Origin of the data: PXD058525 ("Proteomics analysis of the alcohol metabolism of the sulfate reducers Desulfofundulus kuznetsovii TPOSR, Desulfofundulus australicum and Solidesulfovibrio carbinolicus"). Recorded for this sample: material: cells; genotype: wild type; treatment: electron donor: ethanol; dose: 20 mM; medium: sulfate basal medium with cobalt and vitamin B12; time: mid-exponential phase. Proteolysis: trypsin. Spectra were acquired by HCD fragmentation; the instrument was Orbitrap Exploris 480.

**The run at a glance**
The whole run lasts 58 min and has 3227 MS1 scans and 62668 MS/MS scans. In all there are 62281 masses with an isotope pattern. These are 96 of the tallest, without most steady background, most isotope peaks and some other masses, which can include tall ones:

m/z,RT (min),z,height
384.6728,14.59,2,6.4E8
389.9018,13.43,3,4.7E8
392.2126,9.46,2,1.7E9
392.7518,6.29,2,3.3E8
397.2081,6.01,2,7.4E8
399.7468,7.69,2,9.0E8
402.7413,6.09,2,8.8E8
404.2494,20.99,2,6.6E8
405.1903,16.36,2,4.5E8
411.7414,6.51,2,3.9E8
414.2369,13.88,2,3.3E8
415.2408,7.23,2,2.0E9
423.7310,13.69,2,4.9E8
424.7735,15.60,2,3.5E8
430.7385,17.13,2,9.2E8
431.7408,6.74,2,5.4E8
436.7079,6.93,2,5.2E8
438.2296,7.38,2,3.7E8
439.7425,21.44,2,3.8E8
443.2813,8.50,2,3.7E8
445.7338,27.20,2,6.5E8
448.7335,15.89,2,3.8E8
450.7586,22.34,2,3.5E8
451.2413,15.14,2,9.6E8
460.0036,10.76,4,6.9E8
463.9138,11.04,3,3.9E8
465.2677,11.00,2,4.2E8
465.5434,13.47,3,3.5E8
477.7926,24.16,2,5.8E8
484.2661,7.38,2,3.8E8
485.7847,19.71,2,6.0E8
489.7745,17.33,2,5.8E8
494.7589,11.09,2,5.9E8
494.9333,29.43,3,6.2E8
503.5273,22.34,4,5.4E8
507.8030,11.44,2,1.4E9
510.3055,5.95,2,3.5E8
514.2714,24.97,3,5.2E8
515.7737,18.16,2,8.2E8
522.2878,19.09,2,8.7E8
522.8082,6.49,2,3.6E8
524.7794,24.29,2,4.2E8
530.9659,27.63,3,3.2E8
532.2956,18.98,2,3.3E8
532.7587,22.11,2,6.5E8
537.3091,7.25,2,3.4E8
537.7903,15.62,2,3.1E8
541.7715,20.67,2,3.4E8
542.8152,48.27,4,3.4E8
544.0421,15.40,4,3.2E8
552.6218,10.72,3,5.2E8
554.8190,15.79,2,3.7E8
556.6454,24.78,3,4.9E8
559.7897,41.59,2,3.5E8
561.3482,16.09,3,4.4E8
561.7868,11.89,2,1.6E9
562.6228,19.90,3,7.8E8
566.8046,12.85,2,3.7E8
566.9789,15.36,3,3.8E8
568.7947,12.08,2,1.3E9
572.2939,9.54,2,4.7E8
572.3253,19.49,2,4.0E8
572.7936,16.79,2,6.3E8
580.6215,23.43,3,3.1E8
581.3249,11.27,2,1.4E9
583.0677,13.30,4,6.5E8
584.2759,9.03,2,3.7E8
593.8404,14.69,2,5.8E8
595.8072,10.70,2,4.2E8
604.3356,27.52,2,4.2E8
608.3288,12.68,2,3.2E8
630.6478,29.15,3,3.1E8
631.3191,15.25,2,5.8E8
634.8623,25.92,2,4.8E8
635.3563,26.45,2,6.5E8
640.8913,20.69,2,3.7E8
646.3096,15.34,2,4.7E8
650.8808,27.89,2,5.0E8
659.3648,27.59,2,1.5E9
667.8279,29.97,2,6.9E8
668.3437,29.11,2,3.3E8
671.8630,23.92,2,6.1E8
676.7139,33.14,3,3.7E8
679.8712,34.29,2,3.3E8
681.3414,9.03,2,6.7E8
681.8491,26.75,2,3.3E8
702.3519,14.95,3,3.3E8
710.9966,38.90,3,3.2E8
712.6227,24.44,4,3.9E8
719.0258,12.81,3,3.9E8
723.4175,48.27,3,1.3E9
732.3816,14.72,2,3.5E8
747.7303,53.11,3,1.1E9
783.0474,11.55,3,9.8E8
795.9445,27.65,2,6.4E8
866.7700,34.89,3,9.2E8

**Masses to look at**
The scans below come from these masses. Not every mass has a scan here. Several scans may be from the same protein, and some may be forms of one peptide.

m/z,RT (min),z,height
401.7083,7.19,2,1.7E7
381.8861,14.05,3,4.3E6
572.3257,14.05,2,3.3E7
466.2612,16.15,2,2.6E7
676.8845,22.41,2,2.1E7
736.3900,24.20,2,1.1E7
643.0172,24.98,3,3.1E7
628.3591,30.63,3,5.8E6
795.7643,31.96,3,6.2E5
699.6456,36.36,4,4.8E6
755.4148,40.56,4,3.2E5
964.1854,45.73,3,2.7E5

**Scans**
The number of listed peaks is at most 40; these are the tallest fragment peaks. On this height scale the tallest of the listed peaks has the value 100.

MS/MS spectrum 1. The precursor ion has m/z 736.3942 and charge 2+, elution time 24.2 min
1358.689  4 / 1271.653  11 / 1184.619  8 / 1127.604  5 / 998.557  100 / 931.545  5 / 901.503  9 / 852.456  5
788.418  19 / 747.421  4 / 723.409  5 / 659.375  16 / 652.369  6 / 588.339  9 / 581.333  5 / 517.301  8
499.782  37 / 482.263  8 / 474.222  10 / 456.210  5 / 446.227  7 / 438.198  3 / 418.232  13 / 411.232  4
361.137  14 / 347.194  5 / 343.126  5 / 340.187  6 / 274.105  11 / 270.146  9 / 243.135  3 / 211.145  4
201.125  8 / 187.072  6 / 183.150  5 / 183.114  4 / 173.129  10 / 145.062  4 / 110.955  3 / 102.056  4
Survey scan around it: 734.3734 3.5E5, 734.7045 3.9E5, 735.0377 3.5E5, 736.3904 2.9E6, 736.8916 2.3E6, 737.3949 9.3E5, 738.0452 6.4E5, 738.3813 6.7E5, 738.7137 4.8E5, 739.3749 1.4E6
Fragment matches: 347.194: y3; 418.232: y4; 517.301: y5; 588.339: y6; 659.375: y7; 788.418: y8; 901.503: y9; 998.557: y10; 499.782: y10^2; 1127.604: y11; 1184.619: y12; 1271.653: y13; 1358.689: y14; 201.125: b2; 474.222: b5; 183.114: b2-18; 270.146: b3-18; 456.210: b5-18; 173.129: a2; 446.227: a5; 145.062: SG internal; 183.150: PL-28 internal; 187.072: GE internal; 211.145: PL internal; 243.135: LE internal; 274.105: SGE internal; 340.187: EPL internal; 361.137: SSGE internal; 482.263: PLEAA internal; 581.333: PLEAAV internal; 102.056: immonium E
Candidates, best first:
#1 LSSGEPLEAAVAAEK (confident, 99%)
From: Periplasmic chaperone PpiD (C3Y92_03140, A0A4P6HMG5, Solidesulfovibrio carbinolicus)

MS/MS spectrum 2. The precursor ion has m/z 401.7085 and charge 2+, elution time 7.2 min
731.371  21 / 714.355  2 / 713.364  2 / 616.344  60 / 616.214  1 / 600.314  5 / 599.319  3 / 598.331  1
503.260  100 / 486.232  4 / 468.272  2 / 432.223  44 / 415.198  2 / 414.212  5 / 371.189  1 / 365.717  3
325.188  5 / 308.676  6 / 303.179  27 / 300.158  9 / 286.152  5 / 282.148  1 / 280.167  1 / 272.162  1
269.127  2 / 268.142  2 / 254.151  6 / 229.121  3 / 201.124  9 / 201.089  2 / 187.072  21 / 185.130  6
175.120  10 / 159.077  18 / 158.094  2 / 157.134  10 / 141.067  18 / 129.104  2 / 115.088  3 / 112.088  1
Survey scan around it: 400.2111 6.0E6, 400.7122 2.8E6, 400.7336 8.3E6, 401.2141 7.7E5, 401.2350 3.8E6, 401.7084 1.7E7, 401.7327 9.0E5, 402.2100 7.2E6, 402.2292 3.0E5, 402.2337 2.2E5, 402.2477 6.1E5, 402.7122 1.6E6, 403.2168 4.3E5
Fragment matches: 175.120: y1; 303.179: y2; 432.223: y3; 503.260: y4; 616.344: y5; 308.676: y5^2; 731.371: y6; 187.072: b2; 300.158: b3; 158.094: y1-17; 286.152: y2-17; 414.212: y3-18; 415.198: y3-17; 486.232: y4-17; 598.331: y5-18; 599.319: y5-17; 713.364: y6-18; 282.148: b3-18; 159.077: a2; 272.162: a3; 157.134: LA-28 internal; 185.130: LA internal; 201.089: AE internal; 201.124: DL-28 internal; 229.121: DL internal; 112.088: immonium R-17
Candidates, best first:
#1 ADLAEQR (confident, 99%)
From: Periplasmic chaperone PpiD (C3Y92_03140, A0A4P6HMG5, Solidesulfovibrio carbinolicus)

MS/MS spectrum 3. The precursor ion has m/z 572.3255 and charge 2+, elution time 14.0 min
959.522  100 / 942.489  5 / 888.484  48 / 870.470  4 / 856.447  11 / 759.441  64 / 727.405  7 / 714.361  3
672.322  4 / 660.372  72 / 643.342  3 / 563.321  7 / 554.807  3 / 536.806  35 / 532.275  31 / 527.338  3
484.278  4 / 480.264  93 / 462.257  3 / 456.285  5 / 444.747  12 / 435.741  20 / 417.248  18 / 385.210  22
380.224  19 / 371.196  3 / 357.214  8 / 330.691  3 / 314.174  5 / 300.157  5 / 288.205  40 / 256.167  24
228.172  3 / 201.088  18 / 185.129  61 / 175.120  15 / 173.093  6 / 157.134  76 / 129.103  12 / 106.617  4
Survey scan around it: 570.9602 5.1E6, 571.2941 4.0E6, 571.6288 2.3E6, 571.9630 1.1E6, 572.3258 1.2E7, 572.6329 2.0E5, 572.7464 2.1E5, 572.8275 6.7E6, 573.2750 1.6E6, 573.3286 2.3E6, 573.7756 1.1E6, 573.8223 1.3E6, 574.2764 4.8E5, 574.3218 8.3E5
Fragment matches: 175.120: y1; 288.205: y2; 417.248: y3; 532.275: y4; 660.372: y5; 330.691: y5^2; 759.441: y6; 380.224: y6^2; 888.484: y7; 444.747: y7^2; 959.522: y8; 480.264: y8^2; 536.806: y9^2; 185.129: b2; 256.167: b3; 385.210: b4; 484.278: b5; 727.405: b7; 856.447: b8; 643.342: y5-17; 870.470: y7-18; 435.741: y7-18^2; 942.489: y8-17; 157.134: a2; 228.172: a3; 357.214: a4; 456.285: a5; 563.321: parent-18^2; 173.093: AE-28 internal; 201.088: AE internal; 300.157: AEV internal; 314.174: LAE internal
Candidates, best first:
#1 ALAEVKDEIR (confident, 99%)
From: Periplasmic chaperone PpiD (C3Y92_03140, A0A4P6HMG5, Solidesulfovibrio carbinolicus)

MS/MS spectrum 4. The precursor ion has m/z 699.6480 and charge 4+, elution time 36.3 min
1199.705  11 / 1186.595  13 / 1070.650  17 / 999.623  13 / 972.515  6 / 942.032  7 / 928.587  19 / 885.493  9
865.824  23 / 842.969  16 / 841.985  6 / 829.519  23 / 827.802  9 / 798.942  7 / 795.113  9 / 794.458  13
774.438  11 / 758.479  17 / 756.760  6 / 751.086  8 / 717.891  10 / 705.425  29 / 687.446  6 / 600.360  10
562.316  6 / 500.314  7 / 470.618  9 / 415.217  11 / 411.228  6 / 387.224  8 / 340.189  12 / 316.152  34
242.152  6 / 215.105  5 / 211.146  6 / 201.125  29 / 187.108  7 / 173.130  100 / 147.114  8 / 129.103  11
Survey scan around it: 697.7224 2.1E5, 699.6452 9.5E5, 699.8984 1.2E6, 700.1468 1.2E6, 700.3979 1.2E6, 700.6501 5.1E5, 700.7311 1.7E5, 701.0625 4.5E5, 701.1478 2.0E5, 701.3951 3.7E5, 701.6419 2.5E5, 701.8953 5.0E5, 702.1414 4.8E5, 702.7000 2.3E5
Fragment matches: 147.114: y1; 687.446: y6; 758.479: y7; 829.519: y8; 928.587: y9; 999.623: y10; 500.314: y10^2; 1070.650: y11; 1199.705: y12; 600.360: y12^2; 705.425: y14^2; 470.618: y14^3; 841.985: y17^2; 885.493: y18^2; 942.032: y19^2; 756.760: y22^3; 794.458: y23^3; 865.824: y25^3; 201.125: b2; 316.152: b3; 415.217: b4; 798.942: b15^2; 129.103: y1-18; 173.130: a2; 387.224: a4; 187.108: DV-28 internal; 211.146: PL internal; 215.105: DV internal; 242.152: IQ internal; 340.189: EPL internal; 411.228: PLEA internal
Candidates, best first:
#1 SLDVIQEKLSSGEPLEAAVAAEKLAVK (confident, 99%)
From: Periplasmic chaperone PpiD (C3Y92_03140, A0A4P6HMG5, Solidesulfovibrio carbinolicus)

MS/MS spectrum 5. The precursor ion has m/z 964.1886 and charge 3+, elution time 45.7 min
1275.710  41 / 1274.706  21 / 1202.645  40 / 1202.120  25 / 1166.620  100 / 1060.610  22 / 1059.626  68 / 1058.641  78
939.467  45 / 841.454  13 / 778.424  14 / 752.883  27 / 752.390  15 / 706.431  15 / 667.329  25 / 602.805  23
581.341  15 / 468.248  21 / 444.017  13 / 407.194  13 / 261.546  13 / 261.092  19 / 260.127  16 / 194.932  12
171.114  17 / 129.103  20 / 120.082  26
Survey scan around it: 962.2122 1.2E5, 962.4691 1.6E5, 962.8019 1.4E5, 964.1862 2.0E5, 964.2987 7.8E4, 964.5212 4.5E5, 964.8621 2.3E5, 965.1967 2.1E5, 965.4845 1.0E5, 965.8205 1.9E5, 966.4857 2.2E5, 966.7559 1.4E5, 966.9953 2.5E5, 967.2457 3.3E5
Fragment matches: 1058.641: y10; 1274.706: y12; 260.127: b3; 407.194: b4; 939.467: b9; 602.805: b12^2; 667.329: b13^2; 752.390: b15^2; 129.103: y1-18; 468.248: PAELG internal; 120.082: immonium F
Candidates, best first:
#1 TSAFFAKDAPPAELGLSEPAVEAIFALK (fairly confident, 90%)
From: Periplasmic chaperone PpiD (C3Y92_03140, A0A4P6HMG5, Solidesulfovibrio carbinolicus)

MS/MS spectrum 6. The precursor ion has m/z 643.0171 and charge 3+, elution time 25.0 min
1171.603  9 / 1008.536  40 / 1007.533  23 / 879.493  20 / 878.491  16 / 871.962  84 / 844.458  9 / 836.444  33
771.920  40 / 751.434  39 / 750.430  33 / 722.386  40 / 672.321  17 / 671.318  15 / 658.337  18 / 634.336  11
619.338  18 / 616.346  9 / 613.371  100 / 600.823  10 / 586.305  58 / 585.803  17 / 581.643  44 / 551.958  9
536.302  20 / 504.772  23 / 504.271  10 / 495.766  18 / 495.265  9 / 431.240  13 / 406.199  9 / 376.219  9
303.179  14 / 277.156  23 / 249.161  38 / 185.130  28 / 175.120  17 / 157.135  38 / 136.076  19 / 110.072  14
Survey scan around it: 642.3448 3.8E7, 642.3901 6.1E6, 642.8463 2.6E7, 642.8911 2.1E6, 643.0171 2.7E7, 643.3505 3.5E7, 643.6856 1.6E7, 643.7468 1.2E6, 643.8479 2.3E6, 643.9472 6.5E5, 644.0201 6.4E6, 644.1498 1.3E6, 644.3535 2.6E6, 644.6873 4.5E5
Against scan 3, this peptide measures about 783.39 Da heavier. Recurring here: that scan's b2 and y1. Moved by the same mass, divided by the ion's charge: scan 3's y5^2 to 722.386 (y12^2 here), y6^2 to 771.920 (y13^2 here), y7^2 to 836.444 (y14^2 here), y8^2 to 871.962 (y15^2 here).
Fragment matches: 175.120: y1; 303.179: y2; 616.346: y5; 536.302: y9^2; 600.823: y10^2; 658.337: y11^2; 722.386: y12^2; 771.920: y13^2; 836.444: y14^2; 871.962: y15^2; 581.643: y15^3; 619.338: y16^3; 185.130: b2; 157.135: a2
Candidates, best first:
#1 ALAEVKDEIRADLAEQR (confident, 99%)
From: Periplasmic chaperone PpiD (C3Y92_03140, A0A4P6HMG5, Solidesulfovibrio carbinolicus)

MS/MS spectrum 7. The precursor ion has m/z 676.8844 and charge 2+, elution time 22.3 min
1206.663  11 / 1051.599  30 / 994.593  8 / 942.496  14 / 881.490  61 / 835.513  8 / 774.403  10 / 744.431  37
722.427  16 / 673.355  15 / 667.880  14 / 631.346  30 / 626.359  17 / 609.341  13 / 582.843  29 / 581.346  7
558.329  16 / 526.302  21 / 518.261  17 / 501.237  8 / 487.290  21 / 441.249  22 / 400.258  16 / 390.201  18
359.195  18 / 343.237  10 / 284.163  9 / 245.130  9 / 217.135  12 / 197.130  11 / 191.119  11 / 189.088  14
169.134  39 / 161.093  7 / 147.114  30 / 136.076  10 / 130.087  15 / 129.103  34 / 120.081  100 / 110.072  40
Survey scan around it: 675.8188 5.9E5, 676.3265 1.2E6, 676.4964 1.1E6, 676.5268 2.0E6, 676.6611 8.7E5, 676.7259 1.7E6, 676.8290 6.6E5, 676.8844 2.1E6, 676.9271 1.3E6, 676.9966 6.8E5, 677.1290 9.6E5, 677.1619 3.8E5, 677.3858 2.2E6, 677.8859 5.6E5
Fragment matches: 147.114: y1; 390.201: y4; 518.261: y5; 631.346: y6; 744.431: y7; 881.490: y8; 441.249: y8^2; 1051.599: y10; 526.302: y10^2; 582.843: y11^2; 626.359: y12^2; 189.088: b2; 359.195: b4; 609.341: b6; 722.427: b7; 835.513: b8; 1206.663: b12; 129.103: y1-18; 130.087: y1-17; 501.237: y5-17; 284.163: b3-18; 161.093: a2; 581.346: a6; 667.880: parent-18^2; 110.072: immonium H
Candidates, best first:
#1 TSLGLHLIQGGEK (confident, 99%)
From: Periplasmic chaperone PpiD (C3Y92_03140, A0A4P6HMG5, Solidesulfovibrio carbinolicus)

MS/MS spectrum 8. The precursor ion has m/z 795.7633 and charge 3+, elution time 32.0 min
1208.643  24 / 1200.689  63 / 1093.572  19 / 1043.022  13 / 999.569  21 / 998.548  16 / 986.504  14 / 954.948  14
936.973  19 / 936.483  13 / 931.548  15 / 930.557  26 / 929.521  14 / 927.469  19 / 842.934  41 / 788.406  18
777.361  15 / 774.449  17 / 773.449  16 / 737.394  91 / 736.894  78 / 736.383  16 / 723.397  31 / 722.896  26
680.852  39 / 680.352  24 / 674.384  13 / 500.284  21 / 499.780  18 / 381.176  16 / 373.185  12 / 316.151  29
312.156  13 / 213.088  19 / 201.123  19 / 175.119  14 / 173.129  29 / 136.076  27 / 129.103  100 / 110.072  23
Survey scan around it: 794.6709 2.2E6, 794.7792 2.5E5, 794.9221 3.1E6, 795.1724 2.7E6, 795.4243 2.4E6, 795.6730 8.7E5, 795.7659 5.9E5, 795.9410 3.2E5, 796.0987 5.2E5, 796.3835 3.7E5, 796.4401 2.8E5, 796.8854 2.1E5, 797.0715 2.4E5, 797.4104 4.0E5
Fragment matches: 788.406: y8; 998.548: y10; 499.780: y10^2; 736.383: y15^2; 201.123: b2; 316.151: b3; 129.103: y1-18; 173.129: a2; 500.284: y10^2 13C
Candidates, best first:
#1 SLDVIQEKLSSGEPLEAAVAAEK at M+1 (tentative, 60%)
From: Periplasmic chaperone PpiD (C3Y92_03140, A0A4P6HMG5, Solidesulfovibrio carbinolicus), if the peptide is right

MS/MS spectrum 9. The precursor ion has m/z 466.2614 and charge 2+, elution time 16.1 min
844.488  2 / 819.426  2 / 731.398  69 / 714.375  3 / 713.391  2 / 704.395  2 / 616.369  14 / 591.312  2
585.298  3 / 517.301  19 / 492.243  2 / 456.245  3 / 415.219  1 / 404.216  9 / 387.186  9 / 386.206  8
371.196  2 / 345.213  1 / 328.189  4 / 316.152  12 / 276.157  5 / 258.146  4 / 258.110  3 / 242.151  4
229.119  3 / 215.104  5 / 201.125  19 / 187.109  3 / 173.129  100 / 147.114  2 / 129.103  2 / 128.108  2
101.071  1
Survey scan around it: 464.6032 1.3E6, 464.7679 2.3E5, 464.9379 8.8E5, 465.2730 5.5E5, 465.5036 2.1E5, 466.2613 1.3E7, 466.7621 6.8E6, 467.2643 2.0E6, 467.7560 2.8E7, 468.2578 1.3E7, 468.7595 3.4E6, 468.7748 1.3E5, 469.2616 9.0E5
Relative to scan 4, this peptide measures about 1864.05 Da lighter. Recurring here: scan 4's b2, b3, b4 and y1.
Fragment matches: 147.114: y1; 276.157: y2; 404.216: y3; 517.301: y4; 616.369: y5; 731.398: y6; 844.488: y7; 201.125: b2; 316.152: b3; 415.219: b4; 129.103: y1-18; 258.146: y2-18; 386.206: y3-18; 387.186: y3-17; 713.391: y6-18; 714.375: y6-17; 173.129: a2; 187.109: DV-28 internal; 215.104: DV internal; 242.151: IQ internal; 258.110: QE internal; 328.189: LDV internal; 371.196: IQE internal; 456.245: DVIQ internal; 101.071: immonium Q
Candidates, best first:
#1 SLDVIQEK (confident, 99%)
From: Periplasmic chaperone PpiD (C3Y92_03140, A0A4P6HMG5, Solidesulfovibrio carbinolicus)
Likely also present: IDIVTESR, charge 2, m/z 466.76; its peaks: 229.119: b2; 492.243: y4; 591.312: y5; 704.395: y6; 819.426: y7

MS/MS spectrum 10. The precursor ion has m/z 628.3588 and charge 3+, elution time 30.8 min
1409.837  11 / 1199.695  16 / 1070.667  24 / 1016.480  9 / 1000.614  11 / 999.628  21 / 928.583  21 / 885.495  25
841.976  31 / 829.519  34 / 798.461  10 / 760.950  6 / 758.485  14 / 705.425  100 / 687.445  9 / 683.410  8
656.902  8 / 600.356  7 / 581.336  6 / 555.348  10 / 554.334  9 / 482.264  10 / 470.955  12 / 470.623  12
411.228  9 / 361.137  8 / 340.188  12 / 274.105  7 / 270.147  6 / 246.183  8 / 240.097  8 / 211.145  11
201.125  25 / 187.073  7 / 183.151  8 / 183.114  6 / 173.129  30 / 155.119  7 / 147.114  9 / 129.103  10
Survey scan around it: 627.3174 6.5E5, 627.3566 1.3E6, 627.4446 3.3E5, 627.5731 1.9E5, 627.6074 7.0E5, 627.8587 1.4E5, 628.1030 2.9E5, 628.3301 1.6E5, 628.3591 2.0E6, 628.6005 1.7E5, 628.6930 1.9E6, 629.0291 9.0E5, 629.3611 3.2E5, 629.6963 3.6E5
Compared with scan 1, this peptide measures about 411.28 Da heavier. The peaks in common include scan 1's b2. Shifted by that mass: that scan's y3 to 758.485 (y7 here), y4 to 829.519 (y8 here), y5 to 928.583 (y9 here), y6 to 999.628 (y10 here), y7 to 1070.667 (y11 here).
Fragment matches: 147.114: y1; 246.183: y2; 687.445: y6; 758.485: y7; 829.519: y8; 928.583: y9; 999.628: y10; 1070.667: y11; 1199.695: y12; 600.356: y12^2; 656.902: y13^2; 1409.837: y14; 705.425: y14^2; 798.461: y16^2; 841.976: y17^2; 885.495: y18^2; 201.125: b2; 129.103: y1-18; 760.950: y15-18^2; 183.114: b2-18; 270.147: b3-18; 173.129: a2; 183.151: PL-28 internal; 187.073: GE internal; 211.145: PL internal; 274.105: SGE internal; 340.188: EPL internal; 361.137: SSGE internal; 411.228: PLEA internal; 482.264: PLEAA internal; 581.336: PLEAAV internal
Candidates, best first:
#1 LSSGEPLEAAVAAEKLAVK (confident, 99%)
From: Periplasmic chaperone PpiD (C3Y92_03140, A0A4P6HMG5, Solidesulfovibrio carbinolicus)

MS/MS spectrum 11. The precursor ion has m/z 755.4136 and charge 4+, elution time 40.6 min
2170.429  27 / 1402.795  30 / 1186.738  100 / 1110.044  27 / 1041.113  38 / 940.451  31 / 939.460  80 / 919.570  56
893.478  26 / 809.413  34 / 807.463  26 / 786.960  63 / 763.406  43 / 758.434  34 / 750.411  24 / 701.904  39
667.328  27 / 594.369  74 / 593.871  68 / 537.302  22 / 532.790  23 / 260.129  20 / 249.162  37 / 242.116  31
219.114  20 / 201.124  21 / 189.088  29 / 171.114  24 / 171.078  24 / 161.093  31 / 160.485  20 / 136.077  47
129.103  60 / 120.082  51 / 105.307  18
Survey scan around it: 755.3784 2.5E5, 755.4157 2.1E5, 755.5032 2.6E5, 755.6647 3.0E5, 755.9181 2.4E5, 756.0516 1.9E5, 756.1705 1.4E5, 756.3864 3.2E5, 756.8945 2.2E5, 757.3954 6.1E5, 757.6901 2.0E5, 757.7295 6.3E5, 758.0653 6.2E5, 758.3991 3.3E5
Against scan 5, this peptide measures about 128.08 Da heavier. The peaks in common include that scan's b3, b9 and b13^2. Shifted by that mass: that scan's y10 to 1186.738 (y11 here), y12 to 1402.795 (y13 here).
Fragment matches: 919.570: y8; 1186.738: y11; 593.871: y11^2; 1402.795: y13; 701.904: y13^2; 758.434: y14^2; 786.960: y15^2; 189.088: b2; 260.129: b3; 939.460: b9; 667.328: b13^2; 129.103: y1-18; 171.078: b2-18; 242.116: b3-18; 161.093: a2; 171.114: LG internal; 201.124: LS internal; 219.114: AF internal; 120.082: immonium F; 594.369: y11^2 13C
Candidates, best first:
#1 TSAFFAKDAPPAELGLSEPAVEAIFALKK (fairly confident, 90%)
From: Periplasmic chaperone PpiD (C3Y92_03140, A0A4P6HMG5, Solidesulfovibrio carbinolicus)

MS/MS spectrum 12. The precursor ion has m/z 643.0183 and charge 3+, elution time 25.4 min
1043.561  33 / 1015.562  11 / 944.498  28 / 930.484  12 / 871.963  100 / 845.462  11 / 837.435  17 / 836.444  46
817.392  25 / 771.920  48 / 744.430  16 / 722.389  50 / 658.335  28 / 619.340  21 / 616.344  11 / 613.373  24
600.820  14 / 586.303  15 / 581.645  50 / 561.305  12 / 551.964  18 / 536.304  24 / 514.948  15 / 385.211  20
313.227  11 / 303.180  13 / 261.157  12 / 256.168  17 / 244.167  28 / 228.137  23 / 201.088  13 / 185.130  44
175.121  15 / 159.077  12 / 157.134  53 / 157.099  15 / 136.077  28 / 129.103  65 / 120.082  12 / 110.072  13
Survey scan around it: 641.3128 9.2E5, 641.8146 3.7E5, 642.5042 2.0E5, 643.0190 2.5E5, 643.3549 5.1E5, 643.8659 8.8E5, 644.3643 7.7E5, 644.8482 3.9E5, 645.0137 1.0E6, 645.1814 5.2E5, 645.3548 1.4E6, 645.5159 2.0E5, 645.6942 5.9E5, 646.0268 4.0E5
Same precursor as scan 6 and at about the same time. Shared peaks include scan 6's y10^2, y11^2, y12^2, y13^2, y14^2, y15^2, y15^3 and y16^3.
Fragment matches: 175.121: y1; 303.180: y2; 616.344: y5; 536.304: y9^2; 600.820: y10^2; 658.335: y11^2; 722.389: y12^2; 771.920: y13^2; 836.444: y14^2; 871.963: y15^2; 581.645: y15^3; 619.340: y16^3; 185.130: b2; 256.168: b3; 385.211: b4; 157.134: a2; 201.088: AE internal
Candidates, best first:
#1 ALAEVKDEIRADLAEQR (confident, 99%)
From: Periplasmic chaperone PpiD (C3Y92_03140, A0A4P6HMG5, Solidesulfovibrio carbinolicus)

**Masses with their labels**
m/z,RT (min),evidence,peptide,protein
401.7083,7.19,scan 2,ADLAEQR,Periplasmic chaperone PpiD (A0A4P6HMG5)
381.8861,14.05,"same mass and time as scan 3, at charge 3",ALAEVKDEIR,Periplasmic chaperone PpiD (A0A4P6HMG5)
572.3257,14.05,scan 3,ALAEVKDEIR,Periplasmic chaperone PpiD (A0A4P6HMG5)
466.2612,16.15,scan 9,SLDVIQEK,Periplasmic chaperone PpiD (A0A4P6HMG5)
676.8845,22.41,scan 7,TSLGLHLIQGGEK,Periplasmic chaperone PpiD (A0A4P6HMG5)
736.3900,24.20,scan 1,LSSGEPLEAAVAAEK,Periplasmic chaperone PpiD (A0A4P6HMG5)
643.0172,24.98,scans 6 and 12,ALAEVKDEIRADLAEQR,Periplasmic chaperone PpiD (A0A4P6HMG5)
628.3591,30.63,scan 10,LSSGEPLEAAVAAEKLAVK,Periplasmic chaperone PpiD (A0A4P6HMG5)
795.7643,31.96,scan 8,SLDVIQEKLSSGEPLEAAVAAEK at M+1 (uncertain),"Periplasmic chaperone PpiD (A0A4P6HMG5), if the peptide is right"
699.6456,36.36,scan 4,SLDVIQEKLSSGEPLEAAVAAEKLAVK,Periplasmic chaperone PpiD (A0A4P6HMG5)
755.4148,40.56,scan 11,TSAFFAKDAPPAELGLSEPAVEAIFALKK,Periplasmic chaperone PpiD (A0A4P6HMG5)
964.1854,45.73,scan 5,TSAFFAKDAPPAELGLSEPAVEAIFALK,Periplasmic chaperone PpiD (A0A4P6HMG5)

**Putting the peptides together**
- Scans 1, 2, 3, 4, 5, 6, 7, 9, 10, 11 and 12: 10 peptides of Periplasmic chaperone PpiD (C3Y92_03140, A0A4P6HMG5, Solidesulfovibrio carbinolicus). These scans cover residues 357-369, 376-392 and 400-455 of its 650 residues. Scan 8 may belong here too.